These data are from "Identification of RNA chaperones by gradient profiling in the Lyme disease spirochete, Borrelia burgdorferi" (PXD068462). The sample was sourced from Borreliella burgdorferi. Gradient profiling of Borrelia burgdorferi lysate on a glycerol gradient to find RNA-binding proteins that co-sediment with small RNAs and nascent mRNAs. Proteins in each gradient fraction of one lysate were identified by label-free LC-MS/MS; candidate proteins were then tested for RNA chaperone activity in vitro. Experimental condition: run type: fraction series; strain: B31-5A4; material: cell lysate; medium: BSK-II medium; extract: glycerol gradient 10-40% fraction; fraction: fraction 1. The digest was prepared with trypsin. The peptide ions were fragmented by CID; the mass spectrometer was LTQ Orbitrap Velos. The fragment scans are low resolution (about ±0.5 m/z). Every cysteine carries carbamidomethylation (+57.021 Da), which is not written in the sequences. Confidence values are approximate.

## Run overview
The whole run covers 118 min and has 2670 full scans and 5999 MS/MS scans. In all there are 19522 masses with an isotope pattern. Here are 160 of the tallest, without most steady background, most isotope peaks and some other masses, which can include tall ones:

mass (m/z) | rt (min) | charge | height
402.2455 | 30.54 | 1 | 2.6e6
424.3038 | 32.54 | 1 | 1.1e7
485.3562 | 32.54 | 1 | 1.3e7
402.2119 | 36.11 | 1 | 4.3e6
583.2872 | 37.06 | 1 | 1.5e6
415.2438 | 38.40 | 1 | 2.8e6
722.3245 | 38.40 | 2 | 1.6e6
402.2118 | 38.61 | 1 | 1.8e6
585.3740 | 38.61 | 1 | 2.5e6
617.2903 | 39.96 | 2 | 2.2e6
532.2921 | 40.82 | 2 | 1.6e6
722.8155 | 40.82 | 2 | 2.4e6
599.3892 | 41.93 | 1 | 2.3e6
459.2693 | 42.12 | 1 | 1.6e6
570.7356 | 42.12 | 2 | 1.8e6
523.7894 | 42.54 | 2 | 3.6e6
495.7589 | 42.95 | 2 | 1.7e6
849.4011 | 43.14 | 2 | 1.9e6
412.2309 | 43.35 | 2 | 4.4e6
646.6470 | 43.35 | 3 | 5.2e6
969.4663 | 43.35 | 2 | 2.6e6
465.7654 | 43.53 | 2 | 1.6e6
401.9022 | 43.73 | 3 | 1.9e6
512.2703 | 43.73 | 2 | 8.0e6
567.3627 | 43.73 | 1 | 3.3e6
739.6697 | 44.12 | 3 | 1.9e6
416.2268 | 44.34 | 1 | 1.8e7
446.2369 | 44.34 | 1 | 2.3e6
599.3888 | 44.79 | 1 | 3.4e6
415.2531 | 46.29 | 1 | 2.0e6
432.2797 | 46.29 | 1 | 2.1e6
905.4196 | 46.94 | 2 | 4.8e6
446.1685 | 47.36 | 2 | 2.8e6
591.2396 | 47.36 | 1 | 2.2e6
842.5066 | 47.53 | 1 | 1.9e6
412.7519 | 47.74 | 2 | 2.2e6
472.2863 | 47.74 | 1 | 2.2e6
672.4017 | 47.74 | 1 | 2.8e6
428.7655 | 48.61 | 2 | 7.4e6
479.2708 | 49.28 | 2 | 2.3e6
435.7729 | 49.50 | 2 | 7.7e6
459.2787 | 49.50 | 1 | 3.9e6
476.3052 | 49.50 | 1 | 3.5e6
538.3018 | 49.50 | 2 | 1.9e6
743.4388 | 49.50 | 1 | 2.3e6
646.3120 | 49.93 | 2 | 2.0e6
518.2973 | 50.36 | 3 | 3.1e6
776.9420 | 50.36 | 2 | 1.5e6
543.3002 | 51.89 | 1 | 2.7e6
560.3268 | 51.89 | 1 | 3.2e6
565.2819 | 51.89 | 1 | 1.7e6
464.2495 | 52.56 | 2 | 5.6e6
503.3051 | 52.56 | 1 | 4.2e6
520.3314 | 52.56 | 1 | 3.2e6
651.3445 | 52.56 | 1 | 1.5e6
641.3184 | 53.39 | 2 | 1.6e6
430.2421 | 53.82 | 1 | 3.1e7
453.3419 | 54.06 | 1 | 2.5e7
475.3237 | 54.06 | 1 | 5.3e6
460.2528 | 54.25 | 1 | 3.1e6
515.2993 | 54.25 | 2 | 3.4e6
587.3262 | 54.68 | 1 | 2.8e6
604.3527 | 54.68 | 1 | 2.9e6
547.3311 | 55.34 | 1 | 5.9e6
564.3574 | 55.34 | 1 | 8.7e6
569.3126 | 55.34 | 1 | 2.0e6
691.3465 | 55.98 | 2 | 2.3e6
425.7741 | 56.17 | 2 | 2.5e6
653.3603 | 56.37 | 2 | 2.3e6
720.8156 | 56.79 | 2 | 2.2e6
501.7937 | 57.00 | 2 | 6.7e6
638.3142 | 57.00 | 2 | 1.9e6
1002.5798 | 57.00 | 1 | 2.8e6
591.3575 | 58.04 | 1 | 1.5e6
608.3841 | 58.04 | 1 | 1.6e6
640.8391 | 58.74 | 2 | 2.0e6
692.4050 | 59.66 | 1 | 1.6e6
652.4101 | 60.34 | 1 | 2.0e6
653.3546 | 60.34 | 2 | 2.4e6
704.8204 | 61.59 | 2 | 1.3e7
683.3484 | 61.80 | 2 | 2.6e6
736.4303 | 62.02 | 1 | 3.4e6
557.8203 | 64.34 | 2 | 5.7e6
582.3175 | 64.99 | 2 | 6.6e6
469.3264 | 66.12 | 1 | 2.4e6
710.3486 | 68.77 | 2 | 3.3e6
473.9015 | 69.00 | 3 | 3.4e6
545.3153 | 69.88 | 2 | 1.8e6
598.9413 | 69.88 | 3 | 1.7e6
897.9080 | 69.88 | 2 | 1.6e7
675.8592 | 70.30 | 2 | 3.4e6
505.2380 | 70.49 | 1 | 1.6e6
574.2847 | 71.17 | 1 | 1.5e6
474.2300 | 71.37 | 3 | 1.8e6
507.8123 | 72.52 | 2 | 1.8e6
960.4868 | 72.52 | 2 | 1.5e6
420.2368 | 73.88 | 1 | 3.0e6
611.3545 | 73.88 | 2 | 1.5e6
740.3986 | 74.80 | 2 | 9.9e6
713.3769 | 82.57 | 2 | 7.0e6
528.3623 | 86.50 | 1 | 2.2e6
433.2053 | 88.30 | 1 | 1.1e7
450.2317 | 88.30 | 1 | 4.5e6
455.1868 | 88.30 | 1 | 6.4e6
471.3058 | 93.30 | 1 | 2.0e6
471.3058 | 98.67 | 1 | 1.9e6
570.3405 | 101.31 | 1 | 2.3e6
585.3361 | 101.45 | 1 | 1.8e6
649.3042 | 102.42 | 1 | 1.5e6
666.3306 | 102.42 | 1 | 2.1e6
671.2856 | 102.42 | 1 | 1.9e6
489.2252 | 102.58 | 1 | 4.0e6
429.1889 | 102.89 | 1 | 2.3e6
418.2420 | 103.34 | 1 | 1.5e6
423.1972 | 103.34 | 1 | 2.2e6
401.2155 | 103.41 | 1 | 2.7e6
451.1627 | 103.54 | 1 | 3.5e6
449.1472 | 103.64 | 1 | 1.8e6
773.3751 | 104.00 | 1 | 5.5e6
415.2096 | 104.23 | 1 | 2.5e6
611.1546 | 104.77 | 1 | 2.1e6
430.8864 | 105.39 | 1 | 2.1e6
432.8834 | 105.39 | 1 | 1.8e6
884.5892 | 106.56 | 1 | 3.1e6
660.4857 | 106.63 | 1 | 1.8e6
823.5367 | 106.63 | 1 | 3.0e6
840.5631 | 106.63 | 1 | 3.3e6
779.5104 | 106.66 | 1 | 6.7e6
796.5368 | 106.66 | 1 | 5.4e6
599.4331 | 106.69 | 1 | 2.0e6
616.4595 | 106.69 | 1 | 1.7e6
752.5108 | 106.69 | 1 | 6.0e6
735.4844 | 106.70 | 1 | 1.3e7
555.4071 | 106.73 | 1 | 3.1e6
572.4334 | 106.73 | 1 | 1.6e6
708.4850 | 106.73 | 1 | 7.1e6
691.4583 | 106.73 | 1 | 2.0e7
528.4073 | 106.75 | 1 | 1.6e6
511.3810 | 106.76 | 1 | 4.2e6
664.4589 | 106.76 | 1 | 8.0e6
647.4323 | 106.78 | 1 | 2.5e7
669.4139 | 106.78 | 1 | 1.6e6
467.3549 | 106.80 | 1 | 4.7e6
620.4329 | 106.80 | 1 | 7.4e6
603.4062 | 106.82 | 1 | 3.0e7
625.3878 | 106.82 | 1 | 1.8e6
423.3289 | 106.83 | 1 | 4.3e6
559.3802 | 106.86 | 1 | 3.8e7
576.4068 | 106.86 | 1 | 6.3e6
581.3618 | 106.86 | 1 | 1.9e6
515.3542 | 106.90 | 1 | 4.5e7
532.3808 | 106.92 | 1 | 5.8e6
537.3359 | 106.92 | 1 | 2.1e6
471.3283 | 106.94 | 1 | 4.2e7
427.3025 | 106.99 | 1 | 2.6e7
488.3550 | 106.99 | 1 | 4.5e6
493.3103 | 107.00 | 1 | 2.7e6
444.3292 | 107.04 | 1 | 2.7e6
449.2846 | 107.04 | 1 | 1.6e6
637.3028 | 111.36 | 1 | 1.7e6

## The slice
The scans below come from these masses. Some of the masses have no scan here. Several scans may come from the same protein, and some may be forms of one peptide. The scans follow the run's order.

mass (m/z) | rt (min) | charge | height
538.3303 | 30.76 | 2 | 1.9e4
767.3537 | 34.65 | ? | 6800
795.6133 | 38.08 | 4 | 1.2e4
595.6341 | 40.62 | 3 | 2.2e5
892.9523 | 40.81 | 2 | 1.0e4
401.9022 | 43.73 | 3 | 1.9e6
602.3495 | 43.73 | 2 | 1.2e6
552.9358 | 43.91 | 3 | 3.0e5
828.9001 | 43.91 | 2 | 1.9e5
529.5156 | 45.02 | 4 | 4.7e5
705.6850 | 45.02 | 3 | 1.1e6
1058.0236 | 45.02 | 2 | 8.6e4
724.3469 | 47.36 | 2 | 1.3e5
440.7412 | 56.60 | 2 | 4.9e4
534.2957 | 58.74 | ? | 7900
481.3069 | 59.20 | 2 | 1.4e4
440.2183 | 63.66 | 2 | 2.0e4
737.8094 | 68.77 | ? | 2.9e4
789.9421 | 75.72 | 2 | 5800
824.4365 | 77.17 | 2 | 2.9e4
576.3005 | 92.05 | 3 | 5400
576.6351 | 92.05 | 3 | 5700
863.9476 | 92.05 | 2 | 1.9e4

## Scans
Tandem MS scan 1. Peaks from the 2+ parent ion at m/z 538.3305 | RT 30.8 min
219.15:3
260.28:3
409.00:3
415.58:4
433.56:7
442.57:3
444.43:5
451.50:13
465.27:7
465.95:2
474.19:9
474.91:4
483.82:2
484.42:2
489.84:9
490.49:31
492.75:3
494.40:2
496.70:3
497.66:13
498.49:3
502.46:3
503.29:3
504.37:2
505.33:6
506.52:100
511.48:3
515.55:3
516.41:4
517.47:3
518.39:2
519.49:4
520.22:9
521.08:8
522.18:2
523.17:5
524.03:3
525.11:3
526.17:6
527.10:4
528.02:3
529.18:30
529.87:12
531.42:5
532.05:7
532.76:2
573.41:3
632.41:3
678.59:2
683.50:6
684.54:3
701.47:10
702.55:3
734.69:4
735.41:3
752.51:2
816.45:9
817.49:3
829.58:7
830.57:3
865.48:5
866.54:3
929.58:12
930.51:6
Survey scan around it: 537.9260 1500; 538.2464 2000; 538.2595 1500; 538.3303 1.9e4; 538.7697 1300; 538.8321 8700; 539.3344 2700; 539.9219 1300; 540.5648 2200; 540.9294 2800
Fragment annotation: 529.18 -> p-H2O++, 929.58 -> b8, 701.47 -> y6, 816.45 -> b7, 829.58 -> y7, 683.50 -> y6-H2O, 930.51 -> b8 isotope, 444.43 -> y4, 219.15 -> a2, 260.28 -> y2, 702.55 -> y6 isotope, 573.41 -> y5, 830.57 -> y7 isotope, 817.49 -> b7 isotope, 632.41 -> b5
Call: M(+15.99)VKKEAIIK [almost certain]
Protein: Phosphocarrier protein HPr (ptsH, O51507)

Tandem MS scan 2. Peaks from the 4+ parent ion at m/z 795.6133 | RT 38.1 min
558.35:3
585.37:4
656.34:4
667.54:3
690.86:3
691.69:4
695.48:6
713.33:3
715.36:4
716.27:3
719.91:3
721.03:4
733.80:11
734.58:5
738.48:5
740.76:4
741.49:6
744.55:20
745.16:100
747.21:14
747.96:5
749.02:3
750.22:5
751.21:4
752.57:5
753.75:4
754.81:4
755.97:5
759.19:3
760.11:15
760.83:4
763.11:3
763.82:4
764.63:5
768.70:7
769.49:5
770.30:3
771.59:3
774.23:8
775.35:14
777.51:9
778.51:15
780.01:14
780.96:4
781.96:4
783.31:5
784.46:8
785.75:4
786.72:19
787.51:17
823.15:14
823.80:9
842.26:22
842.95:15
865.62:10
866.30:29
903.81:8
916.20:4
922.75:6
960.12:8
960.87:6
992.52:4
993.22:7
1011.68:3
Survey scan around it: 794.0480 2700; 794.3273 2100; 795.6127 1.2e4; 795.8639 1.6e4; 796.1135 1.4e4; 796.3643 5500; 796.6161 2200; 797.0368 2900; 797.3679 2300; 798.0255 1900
Fragment annotation: -
Call: unidentified

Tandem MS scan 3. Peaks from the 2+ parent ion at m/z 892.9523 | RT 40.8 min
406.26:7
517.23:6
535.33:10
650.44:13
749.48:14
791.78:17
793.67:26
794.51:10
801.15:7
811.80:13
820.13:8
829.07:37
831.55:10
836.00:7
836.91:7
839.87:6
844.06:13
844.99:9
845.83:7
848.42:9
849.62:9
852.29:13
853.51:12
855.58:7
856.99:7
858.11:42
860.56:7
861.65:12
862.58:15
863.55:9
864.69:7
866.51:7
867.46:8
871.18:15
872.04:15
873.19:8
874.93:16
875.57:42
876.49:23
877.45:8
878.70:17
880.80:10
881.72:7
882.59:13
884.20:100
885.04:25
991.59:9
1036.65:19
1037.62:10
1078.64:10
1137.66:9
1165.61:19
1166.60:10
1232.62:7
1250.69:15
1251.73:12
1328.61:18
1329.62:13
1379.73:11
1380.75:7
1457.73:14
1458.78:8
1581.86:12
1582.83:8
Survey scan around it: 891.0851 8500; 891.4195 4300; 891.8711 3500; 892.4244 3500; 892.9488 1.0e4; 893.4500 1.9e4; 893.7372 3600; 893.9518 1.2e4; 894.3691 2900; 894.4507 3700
Fragment annotation: 884.20 -> p-H2O++, 829.07 -> y15++, 793.67 -> y14++, 1036.65 -> b9, 1165.61 -> y11, 1328.61 -> y12, 1250.69 -> b11, 862.58 -> y8, 749.48 -> y7, 1457.73 -> y13, 1329.62 -> y12 isotope, 1581.86 -> b14, 1251.73 -> b11 isotope, 1379.73 -> b12, 1166.60 -> y11 isotope, 535.33 -> y5, 1037.62 -> b9 isotope, 1078.64 -> y10, 991.59 -> y9, 863.55 -> y8 isotope, 1137.66 -> b10, 820.13 -> b15++ or y15-H2O++, 1458.78 -> y13 isotope, 1582.83 -> b14 isotope, 1380.75 -> b12 isotope, 406.26 -> y4, 1232.62 -> b11-H2O, 517.23 -> y5-H2O
Call: KAKEYSSEITIESDGK [almost certain]
Protein: Phosphocarrier protein HPr (ptsH, O51507)

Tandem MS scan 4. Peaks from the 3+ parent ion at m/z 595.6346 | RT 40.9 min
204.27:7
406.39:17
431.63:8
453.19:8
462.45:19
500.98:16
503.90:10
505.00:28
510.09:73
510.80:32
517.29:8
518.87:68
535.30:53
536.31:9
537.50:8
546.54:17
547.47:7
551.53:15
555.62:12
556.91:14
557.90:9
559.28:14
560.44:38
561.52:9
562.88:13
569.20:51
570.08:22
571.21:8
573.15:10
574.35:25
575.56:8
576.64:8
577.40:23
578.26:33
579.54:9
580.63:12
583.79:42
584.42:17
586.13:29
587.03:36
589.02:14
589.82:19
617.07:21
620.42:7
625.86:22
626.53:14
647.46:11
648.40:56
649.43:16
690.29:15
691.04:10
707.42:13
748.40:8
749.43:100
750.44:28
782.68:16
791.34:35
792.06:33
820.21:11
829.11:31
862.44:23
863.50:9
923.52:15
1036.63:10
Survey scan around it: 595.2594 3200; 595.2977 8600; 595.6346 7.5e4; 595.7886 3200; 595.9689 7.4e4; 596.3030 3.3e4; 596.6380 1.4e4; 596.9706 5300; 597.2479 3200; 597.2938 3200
The same neutral mass as scan 3, in a different charge state and at about the same time. The peaks in common include that scan's b9, y4, y5, y7, y8 and y15++.
Fragment annotation: 749.43 -> y7, 510.09 -> b9-H2O++, 518.87 -> b9++, 648.40 -> y6, 535.30 -> y5, 569.20 -> b10++, 560.44 -> b10-H2O++, 791.34 -> b14++, 829.11 -> y15++, 750.44 -> y7 isotope, 862.44 -> y8, 625.86 -> b11++, 617.07 -> b11-H2O++, 462.45 -> b8++, 589.82 -> p-H2O+++, 406.39 -> y4, 782.68 -> b14-H2O++, 649.43 -> y6 isotope, 923.52 -> b8, 690.29 -> b12++ or b6-NH3, 707.42 -> b6, 820.21 -> b15++ or y15-H2O++, 1036.63 -> b9, 536.31 -> y5 isotope, 863.50 -> y8 isotope, 517.29 -> y5-H2O, 431.63 -> y8++, 453.19 -> b8-H2O++, 204.27 -> y2, 620.42 -> b5
Call: KAKEYSSEITIESDGK [almost certain]
Protein: Phosphocarrier protein HPr (ptsH, O51507)

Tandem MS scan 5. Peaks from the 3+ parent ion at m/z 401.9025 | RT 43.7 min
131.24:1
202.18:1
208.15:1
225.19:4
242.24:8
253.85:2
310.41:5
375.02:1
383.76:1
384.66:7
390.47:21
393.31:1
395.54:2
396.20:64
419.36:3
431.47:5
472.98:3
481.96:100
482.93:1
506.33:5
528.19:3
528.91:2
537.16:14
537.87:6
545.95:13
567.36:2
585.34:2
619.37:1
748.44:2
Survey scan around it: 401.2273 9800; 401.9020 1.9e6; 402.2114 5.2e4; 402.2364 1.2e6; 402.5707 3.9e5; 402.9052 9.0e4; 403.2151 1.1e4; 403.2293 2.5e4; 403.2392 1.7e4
Fragment annotation: 481.96 -> y9++, 396.20 -> p-H2O+++, 537.16 -> y10-H2O++ or y10-NH3++, 545.95 -> y10++, 242.24 -> b2, 310.41 -> y6++, 506.33 -> y5, 431.47 -> y8++, 225.19 -> b2-NH3, 472.98 -> y9-H2O++, 419.36 -> y4, 585.34 -> b5, 253.85 -> y5++, 748.44 -> y7, 619.37 -> y6
Call: LQTLELSSGKK [almost certain]
Protein: Phosphocarrier protein HPr (ptsH, O51507)

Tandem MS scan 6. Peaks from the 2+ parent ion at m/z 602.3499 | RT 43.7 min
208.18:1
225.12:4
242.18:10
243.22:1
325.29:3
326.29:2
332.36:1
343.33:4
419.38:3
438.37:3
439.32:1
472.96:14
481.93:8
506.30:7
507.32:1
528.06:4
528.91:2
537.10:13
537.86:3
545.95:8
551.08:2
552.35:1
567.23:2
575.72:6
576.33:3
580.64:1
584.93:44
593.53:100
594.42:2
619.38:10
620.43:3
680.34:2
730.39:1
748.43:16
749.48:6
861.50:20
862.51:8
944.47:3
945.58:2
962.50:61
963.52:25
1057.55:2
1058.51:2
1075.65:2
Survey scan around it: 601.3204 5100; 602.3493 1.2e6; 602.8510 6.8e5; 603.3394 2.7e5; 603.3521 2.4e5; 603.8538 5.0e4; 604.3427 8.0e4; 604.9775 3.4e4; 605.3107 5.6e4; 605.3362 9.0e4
Same neutral mass as scan 5, in a different charge state and at about the same time. Shared peaks include that scan's b2, y4, y5, y6, y7, y9++ and y10++.
Fragment annotation: 593.53 -> p-H2O++, 962.50 -> y9, 963.52 -> y9 isotope, 861.50 -> y8, 748.43 -> y7, 472.96 -> y9-H2O++, 537.10 -> y10-H2O++, 619.38 -> y6, 242.18 -> b2, 481.93 -> y9++, 862.51 -> y8 isotope, 545.95 -> y10++, 506.30 -> y5, 749.48 -> y7 isotope, 225.12 -> b2-NH3, 343.33 -> b3, 944.47 -> y9-H2O, 419.38 -> y4, 325.29 -> b3-H2O, 620.43 -> y6 isotope, 438.37 -> b4-H2O, 1057.55 -> b10, 567.23 -> b5-H2O, 1058.51 -> b10 isotope, 507.32 -> y5 isotope, 730.39 -> y7-H2O
Call: LQTLELSSGKK [almost certain]
Protein: Phosphocarrier protein HPr (ptsH, O51507)

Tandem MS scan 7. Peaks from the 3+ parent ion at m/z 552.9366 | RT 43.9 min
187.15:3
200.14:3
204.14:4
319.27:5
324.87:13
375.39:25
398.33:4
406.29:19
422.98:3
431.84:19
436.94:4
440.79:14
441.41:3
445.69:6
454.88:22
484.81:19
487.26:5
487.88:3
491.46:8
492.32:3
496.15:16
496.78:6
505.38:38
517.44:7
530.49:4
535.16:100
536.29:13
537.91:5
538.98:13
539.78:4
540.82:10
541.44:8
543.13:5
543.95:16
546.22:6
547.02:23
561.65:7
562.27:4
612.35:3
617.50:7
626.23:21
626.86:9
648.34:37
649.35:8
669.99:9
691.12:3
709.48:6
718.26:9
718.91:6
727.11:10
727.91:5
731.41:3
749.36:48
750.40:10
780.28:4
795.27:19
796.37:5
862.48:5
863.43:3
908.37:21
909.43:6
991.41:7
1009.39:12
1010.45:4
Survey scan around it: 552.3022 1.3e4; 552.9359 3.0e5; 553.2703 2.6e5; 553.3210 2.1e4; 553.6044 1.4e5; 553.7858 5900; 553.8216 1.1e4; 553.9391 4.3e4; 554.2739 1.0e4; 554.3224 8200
Compared with scan 4, the neutral mass is about 128.09 Da lighter. Shared peaks include scan 4's y2, y4, y5, y6, y7, y8 and y8++. Shifted by that mass, divided by the ion's charge: scan 4's b8 to 795.27 (b7 here), b8++ to 398.33 (b7++ here), b9 to 908.37 (b8 here), b9++ to 454.88 (b8++ here), b10++ to 505.38 (b9++ here).
Fragment annotation: 535.16 -> y5, 749.36 -> y7, 505.38 -> b9++, 648.34 -> y6, 375.39 -> y7++, 547.02 -> p-H2O+++, 454.88 -> b8++, 626.23 -> b11++, 908.37 -> b8, 406.29 -> y4, 431.84 -> y8++, 795.27 -> b7, 496.15 -> y9++ or b9-H2O++, 536.29 -> y5 isotope, 324.87 -> y6++ or b6-H2O++, 1009.39 -> b9, 727.11 -> b13++, 750.40 -> y7 isotope, 669.99 -> b12++, 718.26 -> b13-H2O++, 649.35 -> y6 isotope, 561.65 -> b10++, 909.43 -> b8 isotope, 862.48 -> y8, 796.37 -> b7 isotope, 204.14 -> y2, 1010.45 -> b9 isotope, 398.33 -> b7++, 200.14 -> b2, 863.43 -> y8 isotope
Call: AKEYSSEITIESDGK [almost certain]
Protein: Phosphocarrier protein HPr (ptsH, O51507)

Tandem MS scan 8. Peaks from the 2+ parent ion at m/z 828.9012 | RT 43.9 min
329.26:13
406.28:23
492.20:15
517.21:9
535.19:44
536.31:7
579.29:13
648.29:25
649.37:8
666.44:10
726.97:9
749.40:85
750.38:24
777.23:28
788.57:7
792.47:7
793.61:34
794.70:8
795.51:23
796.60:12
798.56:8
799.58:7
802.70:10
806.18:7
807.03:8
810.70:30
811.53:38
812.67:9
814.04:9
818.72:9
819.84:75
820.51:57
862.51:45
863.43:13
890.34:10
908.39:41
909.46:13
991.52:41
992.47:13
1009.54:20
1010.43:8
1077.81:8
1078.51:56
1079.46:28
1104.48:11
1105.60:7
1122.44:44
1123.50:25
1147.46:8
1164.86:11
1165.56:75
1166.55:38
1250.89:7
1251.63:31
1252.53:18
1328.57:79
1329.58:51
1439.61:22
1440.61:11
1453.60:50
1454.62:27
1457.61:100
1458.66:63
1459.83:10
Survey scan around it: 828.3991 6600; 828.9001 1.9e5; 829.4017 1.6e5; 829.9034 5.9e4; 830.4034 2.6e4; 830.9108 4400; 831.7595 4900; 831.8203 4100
The same neutral mass as scan 7, in a different charge state and at about the same time. Recurring here: scan 7's b8, b9, y4, y5, y7 and y8.
Fragment annotation: 1457.61 -> y13, 749.40 -> y7, 1328.57 -> y12, 819.84 -> p-H2O++, 1165.56 -> y11, 1458.66 -> y13 isotope, 1078.51 -> y10, 1329.58 -> y12 isotope, 1453.60 -> b13, 862.51 -> y8, 535.19 -> y5, 1122.44 -> b10, 908.39 -> b8, 991.52 -> y9, 1166.55 -> y11 isotope, 793.61 -> y14++, 1251.63 -> b11, 777.23 -> b7-H2O, 1079.46 -> y10 isotope, 1454.62 -> b13 isotope, 648.29 -> y6 or b6-H2O, 1123.50 -> b10 isotope, 750.38 -> y7 isotope, 406.28 -> y4, 1439.61 -> y13-H2O, 1009.54 -> b9, 1252.53 -> b11 isotope, 492.20 -> b4, 863.43 -> y8 isotope, 329.26 -> b3, 579.29 -> b5, 909.46 -> b8 isotope, 1104.48 -> b10-H2O, 890.34 -> b8-H2O, 517.21 -> y5-H2O, 1010.43 -> b9 isotope, 1147.46 -> y11-H2O, 536.31 -> y5 isotope
Call: AKEYSSEITIESDGK [almost certain]
Protein: Phosphocarrier protein HPr (ptsH, O51507)

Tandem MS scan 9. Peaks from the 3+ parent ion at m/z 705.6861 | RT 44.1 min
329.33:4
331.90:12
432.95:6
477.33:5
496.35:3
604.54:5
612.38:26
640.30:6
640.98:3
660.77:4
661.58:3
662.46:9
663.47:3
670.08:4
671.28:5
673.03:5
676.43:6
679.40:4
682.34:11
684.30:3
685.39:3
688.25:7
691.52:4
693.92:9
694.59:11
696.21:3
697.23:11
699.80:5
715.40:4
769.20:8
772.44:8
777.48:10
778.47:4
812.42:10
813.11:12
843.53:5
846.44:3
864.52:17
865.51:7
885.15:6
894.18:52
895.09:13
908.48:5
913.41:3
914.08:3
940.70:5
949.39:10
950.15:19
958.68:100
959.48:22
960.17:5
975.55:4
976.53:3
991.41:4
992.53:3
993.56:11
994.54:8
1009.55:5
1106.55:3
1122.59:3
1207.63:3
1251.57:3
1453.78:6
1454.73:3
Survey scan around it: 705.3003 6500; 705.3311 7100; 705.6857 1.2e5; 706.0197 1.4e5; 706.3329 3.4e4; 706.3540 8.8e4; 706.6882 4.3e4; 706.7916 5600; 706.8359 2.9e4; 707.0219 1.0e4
Compared with scan 7, the neutral mass is about 458.25 Da heavier. Recurring here: scan 7's b8, b9 and b12++. Moved by the same mass: scan 7's y2 to 662.46 (y7 here), y4 to 864.52 (y9 here), y5 to 993.56 (y10 here), y6 to 1106.55 (y11 here), y7 to 1207.63 (y12 here).
Fragment annotation: 958.68 -> y18++, 894.18 -> y17++, 864.52 -> y9, 331.90 -> y7++ or y10+++, 993.56 -> y10, 682.34 -> y19+++, 812.42 -> y16++, 777.48 -> y8, 662.46 -> y7, 994.54 -> y10 isotope, 769.20 -> y15++, 865.51 -> y9 isotope, 432.95 -> y9++, 1453.78 -> b13, 1009.55 -> b9, 908.48 -> b8, 604.54 -> y12++, 477.33 -> y5, 329.33 -> b3, 670.08 -> b12++, 1454.73 -> b13 isotope, 1122.59 -> b10, 1207.63 -> y12, 663.47 -> y7 isotope, 1106.55 -> y11, 846.44 -> y9-H2O, 1251.57 -> b11
Call: AKEYSSEITIESDGKSVSGK [almost certain]
Protein: Phosphocarrier protein HPr (ptsH, O51507)

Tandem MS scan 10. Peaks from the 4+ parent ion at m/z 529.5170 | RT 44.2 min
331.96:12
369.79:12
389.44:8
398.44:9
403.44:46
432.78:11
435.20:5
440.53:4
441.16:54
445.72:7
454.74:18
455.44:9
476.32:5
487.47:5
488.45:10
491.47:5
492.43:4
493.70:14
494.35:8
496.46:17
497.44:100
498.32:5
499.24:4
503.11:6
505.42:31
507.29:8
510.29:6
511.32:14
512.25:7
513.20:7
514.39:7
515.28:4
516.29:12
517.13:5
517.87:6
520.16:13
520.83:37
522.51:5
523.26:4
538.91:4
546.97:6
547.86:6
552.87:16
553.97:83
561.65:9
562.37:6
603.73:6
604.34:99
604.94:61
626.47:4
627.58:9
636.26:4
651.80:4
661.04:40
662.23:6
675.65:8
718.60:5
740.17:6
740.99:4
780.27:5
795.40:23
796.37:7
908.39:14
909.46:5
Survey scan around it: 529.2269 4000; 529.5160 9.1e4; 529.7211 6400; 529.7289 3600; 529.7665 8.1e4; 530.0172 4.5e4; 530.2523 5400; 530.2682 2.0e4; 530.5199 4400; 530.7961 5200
Same neutral mass as scan 9, at another charge and at about the same time. Shared peaks include scan 9's b8, y9++ and y12++.
Fragment annotation: 497.44 -> y10++, 604.34 -> y12++, 553.97 -> y11++, 441.16 -> y13+++, 403.44 -> y12+++, 661.04 -> y13++, 505.42 -> b9++, 795.40 -> b7, 454.74 -> b8++, 552.87 -> b10-H2O++, 908.39 -> b8, 369.79 -> y11+++, 331.96 -> y10+++ or y7++, 432.78 -> y9++, 488.45 -> y10-H2O++, 398.44 -> b7++, 561.65 -> b10++, 796.37 -> b7 isotope, 909.46 -> b8 isotope, 626.47 -> b11++
Call: AKEYSSEITIESDGKSVSGK [almost certain]
Protein: Phosphocarrier protein HPr (ptsH, O51507)

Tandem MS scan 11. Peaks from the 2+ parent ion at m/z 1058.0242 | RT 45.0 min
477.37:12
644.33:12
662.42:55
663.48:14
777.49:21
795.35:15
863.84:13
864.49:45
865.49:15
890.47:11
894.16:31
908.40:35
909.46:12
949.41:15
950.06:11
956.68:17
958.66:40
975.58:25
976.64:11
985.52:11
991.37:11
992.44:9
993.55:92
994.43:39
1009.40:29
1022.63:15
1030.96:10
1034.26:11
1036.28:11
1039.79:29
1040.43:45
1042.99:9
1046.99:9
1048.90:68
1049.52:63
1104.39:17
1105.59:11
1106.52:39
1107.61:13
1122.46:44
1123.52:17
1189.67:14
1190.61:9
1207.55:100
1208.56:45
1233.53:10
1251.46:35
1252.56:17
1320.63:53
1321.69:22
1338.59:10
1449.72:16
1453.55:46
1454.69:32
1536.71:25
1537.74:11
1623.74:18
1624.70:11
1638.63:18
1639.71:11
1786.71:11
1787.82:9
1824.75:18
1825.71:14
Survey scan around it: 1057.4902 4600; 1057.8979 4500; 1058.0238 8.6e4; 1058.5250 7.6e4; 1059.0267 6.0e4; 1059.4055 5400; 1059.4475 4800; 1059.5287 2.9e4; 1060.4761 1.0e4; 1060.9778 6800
The same neutral mass as scan 9, at another charge. Shared peaks include that scan's y7, y8, y9, y10, y11, y12, y17++ and y18++.
Fragment annotation: 1207.55 -> y12, 993.55 -> y10, 1048.90 -> p-H2O++, 662.42 -> y7, 1320.63 -> y13, 1453.55 -> b13, 864.49 -> y9, 1208.56 -> y12 isotope, 1122.46 -> b10, 958.66 -> y18++, 994.43 -> y10 isotope, 1106.52 -> y11, 908.40 -> b8, 1251.46 -> b11, 1454.69 -> b13 isotope, 894.16 -> y17++, 1009.40 -> b9, 1536.71 -> y15, 1321.69 -> y13 isotope, 777.49 -> y8, 1638.63 -> b15, 1623.74 -> y16, 1824.75 -> b17, 1252.56 -> b11 isotope, 956.68 -> b18++, 1123.52 -> b10 isotope, 1104.39 -> b10-H2O, 1449.72 -> y14, 1022.63 -> y19++, 795.35 -> b7, 865.49 -> y9 isotope, 663.48 -> y7 isotope, 1825.71 -> b17 isotope, 1107.61 -> y11 isotope, 477.37 -> y5, 909.46 -> b8 isotope, 644.33 -> y7-H2O, 1624.70 -> y16 isotope, 1537.74 -> y15 isotope, 1786.71 -> y17, 1105.59 -> b10-H2O isotope, 890.47 -> b8-H2O, 991.37 -> b9-H2O, 1639.71 -> b15 isotope, 1233.53 -> b11-H2O, 1338.59 -> b12, 1787.82 -> y17 isotope
Call: AKEYSSEITIESDGKSVSGK [almost certain]
Protein: Phosphocarrier protein HPr (ptsH, O51507)

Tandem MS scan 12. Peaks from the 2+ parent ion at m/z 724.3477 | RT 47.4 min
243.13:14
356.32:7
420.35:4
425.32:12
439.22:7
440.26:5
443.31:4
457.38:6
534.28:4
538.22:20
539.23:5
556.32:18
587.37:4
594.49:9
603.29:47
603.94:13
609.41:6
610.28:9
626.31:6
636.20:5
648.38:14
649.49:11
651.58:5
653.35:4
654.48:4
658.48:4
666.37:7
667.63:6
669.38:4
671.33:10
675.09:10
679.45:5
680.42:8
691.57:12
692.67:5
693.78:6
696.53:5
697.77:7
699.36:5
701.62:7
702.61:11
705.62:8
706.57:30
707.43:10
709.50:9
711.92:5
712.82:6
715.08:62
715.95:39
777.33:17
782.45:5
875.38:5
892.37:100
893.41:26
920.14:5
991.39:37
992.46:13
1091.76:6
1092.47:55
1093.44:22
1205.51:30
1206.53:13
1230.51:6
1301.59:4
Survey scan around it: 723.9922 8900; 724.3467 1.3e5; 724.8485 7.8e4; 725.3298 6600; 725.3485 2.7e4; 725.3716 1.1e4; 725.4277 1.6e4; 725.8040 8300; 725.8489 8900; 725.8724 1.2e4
Fragment annotation: 892.37 -> y8, 715.08 -> p-H2O++, 1092.47 -> y10, 603.29 -> y11++, 991.39 -> y9, 1205.51 -> y11, 893.41 -> y8 isotope, 1093.44 -> y10 isotope, 538.22 -> b5-H2O, 556.32 -> b5, 777.33 -> y7, 243.13 -> b2, 648.38 -> y6, 1206.53 -> y11 isotope, 992.46 -> y9 isotope, 671.33 -> b6, 594.49 -> y11-H2O++, 439.22 -> b4-H2O, 356.32 -> b3, 1230.51 -> b11, 457.38 -> b4, 875.38 -> y8-NH3, 539.23 -> b5-H2O isotope, 782.45 -> b7-H2O, 653.35 -> b6-H2O, 534.28 -> y5, 1301.59 -> b12
Call: LEITVDENNSDAK [almost certain]
Protein: Outer surface 22 kDa lipoprotein (p22, P0CL67)

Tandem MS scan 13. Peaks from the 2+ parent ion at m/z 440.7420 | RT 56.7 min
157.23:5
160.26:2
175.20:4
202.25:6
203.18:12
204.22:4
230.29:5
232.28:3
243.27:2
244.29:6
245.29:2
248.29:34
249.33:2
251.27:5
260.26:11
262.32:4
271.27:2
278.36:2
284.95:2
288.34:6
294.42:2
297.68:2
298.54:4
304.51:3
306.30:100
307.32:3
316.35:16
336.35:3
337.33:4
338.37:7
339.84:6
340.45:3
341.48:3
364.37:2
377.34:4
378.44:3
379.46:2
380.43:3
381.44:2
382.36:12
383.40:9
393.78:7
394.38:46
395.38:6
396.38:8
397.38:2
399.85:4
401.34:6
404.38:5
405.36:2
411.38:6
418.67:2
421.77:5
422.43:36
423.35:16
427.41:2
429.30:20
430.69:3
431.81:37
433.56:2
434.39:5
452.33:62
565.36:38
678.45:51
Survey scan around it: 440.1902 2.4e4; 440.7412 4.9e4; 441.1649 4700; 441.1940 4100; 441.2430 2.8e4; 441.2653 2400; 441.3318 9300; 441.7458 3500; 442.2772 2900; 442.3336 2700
Fragment annotation: 452.33 -> y4, 678.45 -> y6, 565.36 -> y5, 431.81 -> p-H2O++, 429.30 -> b4, 316.35 -> b3, 203.18 -> b2, 411.38 -> b4-H2O, 401.34 -> a4, 434.39 -> y4-H2O, 175.20 -> a2
Call: SDLIGTFK [almost certain]
Protein: Outer surface 22 kDa lipoprotein (p22, P0CL67)

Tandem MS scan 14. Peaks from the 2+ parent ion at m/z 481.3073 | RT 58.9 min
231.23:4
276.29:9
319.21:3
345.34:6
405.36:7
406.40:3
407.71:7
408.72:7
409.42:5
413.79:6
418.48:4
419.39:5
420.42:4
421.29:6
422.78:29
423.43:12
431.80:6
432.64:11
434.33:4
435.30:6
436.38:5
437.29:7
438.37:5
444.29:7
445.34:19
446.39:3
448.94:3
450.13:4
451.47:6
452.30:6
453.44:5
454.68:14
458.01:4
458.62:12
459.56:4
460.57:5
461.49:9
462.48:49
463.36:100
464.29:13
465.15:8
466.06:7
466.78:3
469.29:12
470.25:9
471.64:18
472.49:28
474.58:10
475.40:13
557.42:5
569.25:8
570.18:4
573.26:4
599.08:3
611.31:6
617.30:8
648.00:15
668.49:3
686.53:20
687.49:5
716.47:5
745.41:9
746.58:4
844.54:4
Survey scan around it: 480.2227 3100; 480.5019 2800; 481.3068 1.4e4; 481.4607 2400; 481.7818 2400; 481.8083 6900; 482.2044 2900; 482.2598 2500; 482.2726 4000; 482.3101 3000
Fragment annotation: 472.49 -> p-H2O++, 686.53 -> y6, 458.62 -> y4, 745.41 -> b6, 276.29 -> b2, 405.36 -> b3, 345.34 -> y3, 557.42 -> y5, 687.49 -> y6 isotope, 459.56 -> y4 isotope, 844.54 -> b7, 746.58 -> b6 isotope, 668.49 -> y6-H2O
Call: FKEVIKVV [almost certain]
Protein: V-type ATP synthase subunit E (atpE, O51123)

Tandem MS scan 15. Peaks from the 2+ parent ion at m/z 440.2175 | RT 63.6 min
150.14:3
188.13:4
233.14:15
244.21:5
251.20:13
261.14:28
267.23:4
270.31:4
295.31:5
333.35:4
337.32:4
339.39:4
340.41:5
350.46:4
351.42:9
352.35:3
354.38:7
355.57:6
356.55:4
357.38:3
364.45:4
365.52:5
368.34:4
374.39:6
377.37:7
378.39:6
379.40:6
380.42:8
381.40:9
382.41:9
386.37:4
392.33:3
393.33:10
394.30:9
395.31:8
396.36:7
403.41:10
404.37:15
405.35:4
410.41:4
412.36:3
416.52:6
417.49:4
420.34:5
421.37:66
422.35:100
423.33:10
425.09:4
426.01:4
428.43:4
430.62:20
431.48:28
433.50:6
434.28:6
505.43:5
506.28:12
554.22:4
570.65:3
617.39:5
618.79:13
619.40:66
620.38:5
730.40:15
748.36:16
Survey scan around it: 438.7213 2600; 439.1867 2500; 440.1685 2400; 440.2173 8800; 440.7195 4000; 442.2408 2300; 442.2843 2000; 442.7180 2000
Fragment annotation: 619.40 -> y5, 261.14 -> b2, 431.48 -> p-H2O++, 748.36 -> y6, 233.14 -> a2, 730.40 -> b6, 506.28 -> y4, 620.38 -> y5 isotope, 617.39 -> b5, 150.14 -> y1
Call: MEIDKLM [more likely than not]
Protein: Pts system, iibc components (BB_B29, O51000), if the peptide is right

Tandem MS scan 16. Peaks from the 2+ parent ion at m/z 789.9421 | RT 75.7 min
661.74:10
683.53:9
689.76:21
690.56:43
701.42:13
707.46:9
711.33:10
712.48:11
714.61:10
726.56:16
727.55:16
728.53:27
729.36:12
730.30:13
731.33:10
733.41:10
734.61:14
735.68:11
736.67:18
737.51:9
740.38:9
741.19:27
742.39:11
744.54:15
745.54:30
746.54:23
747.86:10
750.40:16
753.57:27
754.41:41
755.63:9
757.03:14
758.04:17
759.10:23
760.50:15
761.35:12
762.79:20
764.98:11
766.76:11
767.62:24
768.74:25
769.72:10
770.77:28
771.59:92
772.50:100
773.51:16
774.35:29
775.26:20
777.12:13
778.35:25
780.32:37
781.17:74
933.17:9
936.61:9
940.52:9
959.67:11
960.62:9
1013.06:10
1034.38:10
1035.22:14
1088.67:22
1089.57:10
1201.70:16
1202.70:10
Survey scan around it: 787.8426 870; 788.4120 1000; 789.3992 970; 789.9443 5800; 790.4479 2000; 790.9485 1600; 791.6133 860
Fragment annotation: 781.17 -> p-H2O++, 745.54 -> b6, 728.53 -> b6-NH3, 1088.67 -> b9, 1201.70 -> b10, 729.36 -> b6-NH3 isotope, 959.67 -> b8, 1089.57 -> b9 isotope, 733.41 -> y7, 1202.70 -> b10 isotope
Call: SLFRLQTLELSSGK [almost certain]
Protein: Phosphocarrier protein HPr (ptsH, O51507)

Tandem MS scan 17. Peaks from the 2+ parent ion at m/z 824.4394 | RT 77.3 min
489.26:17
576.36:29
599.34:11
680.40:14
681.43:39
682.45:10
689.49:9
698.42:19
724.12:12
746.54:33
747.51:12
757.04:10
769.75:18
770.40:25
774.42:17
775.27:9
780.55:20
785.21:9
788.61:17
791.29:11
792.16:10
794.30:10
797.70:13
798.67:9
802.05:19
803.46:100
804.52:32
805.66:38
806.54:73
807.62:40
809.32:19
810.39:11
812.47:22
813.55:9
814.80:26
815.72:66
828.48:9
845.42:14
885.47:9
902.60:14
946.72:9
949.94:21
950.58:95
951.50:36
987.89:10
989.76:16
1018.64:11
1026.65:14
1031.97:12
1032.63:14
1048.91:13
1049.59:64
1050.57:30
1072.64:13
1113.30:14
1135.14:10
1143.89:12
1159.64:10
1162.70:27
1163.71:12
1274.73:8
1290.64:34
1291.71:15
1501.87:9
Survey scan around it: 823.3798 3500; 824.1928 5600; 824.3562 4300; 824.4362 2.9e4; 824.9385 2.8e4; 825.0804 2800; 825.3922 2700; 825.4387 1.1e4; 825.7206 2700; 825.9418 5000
Fragment annotation: 803.46 -> y8, 950.58 -> y9, 815.72 -> p-H2O++, 1049.59 -> y10, 681.43 -> b7-NH3, 951.50 -> y9 isotope, 1290.64 -> y12, 746.54 -> y7, 804.52 -> y8 isotope, 1050.57 -> y10 isotope, 576.36 -> y5, 1162.70 -> y11, 698.42 -> b7, 489.26 -> y4, 1291.71 -> y12 isotope, 680.40 -> b7-H2O, 845.42 -> b8, 902.60 -> b9, 1072.64 -> b11, 1163.71 -> y11 isotope, 747.51 -> y7 isotope, 599.34 -> b6, 682.45 -> b7-NH3 isotope, 1159.64 -> b12, 885.47 -> b9-NH3, 689.49 -> y6, 1501.87 -> b15, 828.48 -> b8-NH3, 1274.73 -> b13
Call: GNSVQIVFGGLSDNIK [almost certain]
Protein: Pts system, iibc components (BB_B29, O51000)

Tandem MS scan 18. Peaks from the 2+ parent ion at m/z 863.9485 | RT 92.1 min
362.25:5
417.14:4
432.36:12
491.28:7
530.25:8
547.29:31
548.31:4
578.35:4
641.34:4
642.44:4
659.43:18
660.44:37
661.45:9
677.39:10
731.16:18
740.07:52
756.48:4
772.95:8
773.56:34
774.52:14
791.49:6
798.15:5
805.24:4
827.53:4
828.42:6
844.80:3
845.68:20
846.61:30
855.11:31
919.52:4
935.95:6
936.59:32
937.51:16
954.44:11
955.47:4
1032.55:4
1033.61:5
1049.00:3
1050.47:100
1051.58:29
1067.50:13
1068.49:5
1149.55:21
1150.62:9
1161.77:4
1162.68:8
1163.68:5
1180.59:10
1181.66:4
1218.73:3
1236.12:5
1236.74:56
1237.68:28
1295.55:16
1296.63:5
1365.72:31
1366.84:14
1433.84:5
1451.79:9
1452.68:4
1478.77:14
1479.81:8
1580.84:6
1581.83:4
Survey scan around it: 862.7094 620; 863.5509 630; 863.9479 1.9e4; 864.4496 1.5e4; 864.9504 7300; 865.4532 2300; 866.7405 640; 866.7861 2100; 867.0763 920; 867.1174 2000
Fragment annotation: 1050.47 -> y9, 1236.74 -> y11, 740.07 -> y13++, 660.44 -> y6, 773.56 -> y7, 936.59 -> y8, 1365.72 -> y12, 855.11 -> p-H2O++, 547.29 -> y5, 1051.58 -> y9 isotope, 1237.68 -> y11 isotope, 1149.55 -> y10, 659.43 -> b6-H2O, 731.16 -> y13-H2O++, 1295.55 -> b11, 1478.77 -> y13, 1366.84 -> y12 isotope, 774.52 -> y7 isotope, 1067.50 -> b9, 432.36 -> y4, 954.44 -> b8, 1180.59 -> b10, 677.39 -> b6, 1150.62 -> y10 isotope, 661.45 -> y6 isotope, 1451.79 -> b13, 1162.68 -> b10-H2O, 1479.81 -> y13 isotope, 530.25 -> y5-NH3, 491.28 -> b4, 1580.84 -> b14, 791.49 -> b7, 1296.63 -> b11 isotope, 1068.49 -> b9 isotope, 1033.61 -> y9-NH3, 1433.84 -> b13-H2O, 362.25 -> b3, 919.52 -> y8-NH3, 1452.68 -> b13 isotope, 1032.55 -> y9-H2O, 955.47 -> b8 isotope, 548.31 -> y5 isotope, 1181.66 -> b10 isotope, 1581.83 -> b14 isotope, 756.48 -> y7-NH3, 578.35 -> b5, 1218.73 -> y11-H2O
Call: TFLESVNYIIDGVEK [almost certain]
Protein: Outer surface 22 kDa lipoprotein (p22, P0CL67)

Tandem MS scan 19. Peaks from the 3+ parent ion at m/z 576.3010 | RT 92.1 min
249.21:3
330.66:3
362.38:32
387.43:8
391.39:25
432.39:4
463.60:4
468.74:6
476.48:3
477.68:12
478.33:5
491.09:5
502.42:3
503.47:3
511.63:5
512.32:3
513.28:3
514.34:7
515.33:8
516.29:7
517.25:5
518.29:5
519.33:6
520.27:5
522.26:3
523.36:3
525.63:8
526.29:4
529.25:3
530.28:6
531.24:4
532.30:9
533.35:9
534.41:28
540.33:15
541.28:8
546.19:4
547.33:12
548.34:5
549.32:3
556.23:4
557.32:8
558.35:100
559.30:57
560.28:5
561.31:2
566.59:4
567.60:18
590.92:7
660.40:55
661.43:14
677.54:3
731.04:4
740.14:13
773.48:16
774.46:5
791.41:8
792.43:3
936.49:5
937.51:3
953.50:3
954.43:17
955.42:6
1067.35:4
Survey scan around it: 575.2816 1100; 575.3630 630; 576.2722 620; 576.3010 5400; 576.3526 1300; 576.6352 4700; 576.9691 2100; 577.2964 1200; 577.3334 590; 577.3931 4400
Same neutral mass as scan 18, at another charge and at about the same time. The peaks in common include scan 18's b3, b7, b8, y4, y5, y6, y7 and y13++.
Fragment annotation: 660.40 -> y6, 362.38 -> b3, 534.41 -> b9++, 954.43 -> b8, 773.48 -> y7, 661.43 -> y6 isotope, 740.14 -> y13++, 547.33 -> y5, 477.68 -> b8++, 525.63 -> y9++ or b9-H2O++, 791.41 -> b7, 590.92 -> b10++, 955.42 -> b8 isotope, 530.28 -> y5-NH3, 774.46 -> y7 isotope, 548.34 -> y5 isotope, 432.39 -> y4, 529.25 -> y5-H2O, 249.21 -> b2, 792.43 -> b7 isotope
Call: TFLESVNYIIDGVEK [almost certain]
Protein: Outer surface 22 kDa lipoprotein (p22, P0CL67)

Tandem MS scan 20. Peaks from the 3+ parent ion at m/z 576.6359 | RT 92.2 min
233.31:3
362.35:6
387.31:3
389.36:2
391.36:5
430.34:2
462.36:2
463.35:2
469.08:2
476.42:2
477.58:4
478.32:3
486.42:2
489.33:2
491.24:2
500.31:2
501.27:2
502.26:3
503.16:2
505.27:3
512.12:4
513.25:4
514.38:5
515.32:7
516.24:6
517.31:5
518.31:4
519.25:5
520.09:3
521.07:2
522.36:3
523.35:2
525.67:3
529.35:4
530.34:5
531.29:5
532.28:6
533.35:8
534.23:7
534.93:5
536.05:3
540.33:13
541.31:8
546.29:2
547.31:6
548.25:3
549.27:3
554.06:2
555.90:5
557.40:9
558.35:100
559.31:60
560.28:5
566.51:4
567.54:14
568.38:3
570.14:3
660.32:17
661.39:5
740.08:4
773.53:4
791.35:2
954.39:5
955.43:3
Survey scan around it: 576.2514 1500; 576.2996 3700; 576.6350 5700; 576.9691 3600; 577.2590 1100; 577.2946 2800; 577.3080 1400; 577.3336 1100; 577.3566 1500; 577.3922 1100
Fragment annotation: 660.32 -> y6, 547.31 -> y5, 362.35 -> b3, 954.39 -> b8, 661.39 -> y6 isotope, 955.43 -> b8 isotope, 491.24 -> b4, 791.35 -> b7
Call: TFLESVNYIIDGVEK picked at isotope +1 [highly likely]
Protein: Outer surface 22 kDa lipoprotein (p22, P0CL67)

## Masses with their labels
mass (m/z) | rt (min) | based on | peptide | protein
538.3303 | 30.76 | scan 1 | M(+15.99)VKKEAIIK | ptsH
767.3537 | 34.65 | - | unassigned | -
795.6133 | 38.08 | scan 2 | unassigned | -
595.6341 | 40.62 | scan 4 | KAKEYSSEITIESDGK | ptsH
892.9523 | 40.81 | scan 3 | KAKEYSSEITIESDGK | ptsH
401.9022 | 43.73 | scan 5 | LQTLELSSGKK | ptsH
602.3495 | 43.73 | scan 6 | LQTLELSSGKK | ptsH
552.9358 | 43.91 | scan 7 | AKEYSSEITIESDGK | ptsH
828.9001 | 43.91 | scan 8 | AKEYSSEITIESDGK | ptsH
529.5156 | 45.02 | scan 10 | AKEYSSEITIESDGKSVSGK | ptsH
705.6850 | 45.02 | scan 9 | AKEYSSEITIESDGKSVSGK | ptsH
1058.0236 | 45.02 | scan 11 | AKEYSSEITIESDGKSVSGK | ptsH
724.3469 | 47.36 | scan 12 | LEITVDENNSDAK | p22
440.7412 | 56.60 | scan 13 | SDLIGTFK | p22
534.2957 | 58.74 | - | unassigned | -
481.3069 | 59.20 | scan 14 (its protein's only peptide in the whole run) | FKEVIKVV | atpE (rests on one peptide)
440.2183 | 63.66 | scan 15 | MEIDKLM (uncertain) | Pts system, iibc components (O51000), if the peptide is right
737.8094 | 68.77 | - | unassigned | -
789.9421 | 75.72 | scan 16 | SLFRLQTLELSSGK | ptsH
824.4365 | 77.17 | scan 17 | GNSVQIVFGGLSDNIK | Pts system, iibc components (O51000)
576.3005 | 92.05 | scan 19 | TFLESVNYIIDGVEK | p22
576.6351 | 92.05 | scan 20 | TFLESVNYIIDGVEK picked at isotope +1 | p22
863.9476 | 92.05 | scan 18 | TFLESVNYIIDGVEK | p22

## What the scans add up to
- Scans 1, 3, 4, 5, 6, 7, 8, 9, 10, 11 and 16: 6 peptides of Phosphocarrier protein HPr (ptsH, O51507). These scans cover residues 1-9 and 25-60 of its 86 residues.
- Scans 12, 13, 18, 19 and 20: 3 peptides of Outer surface 22 kDa lipoprotein (p22, P0CL67). These scans cover residues 144-151 and 160-187 of its 194 residues.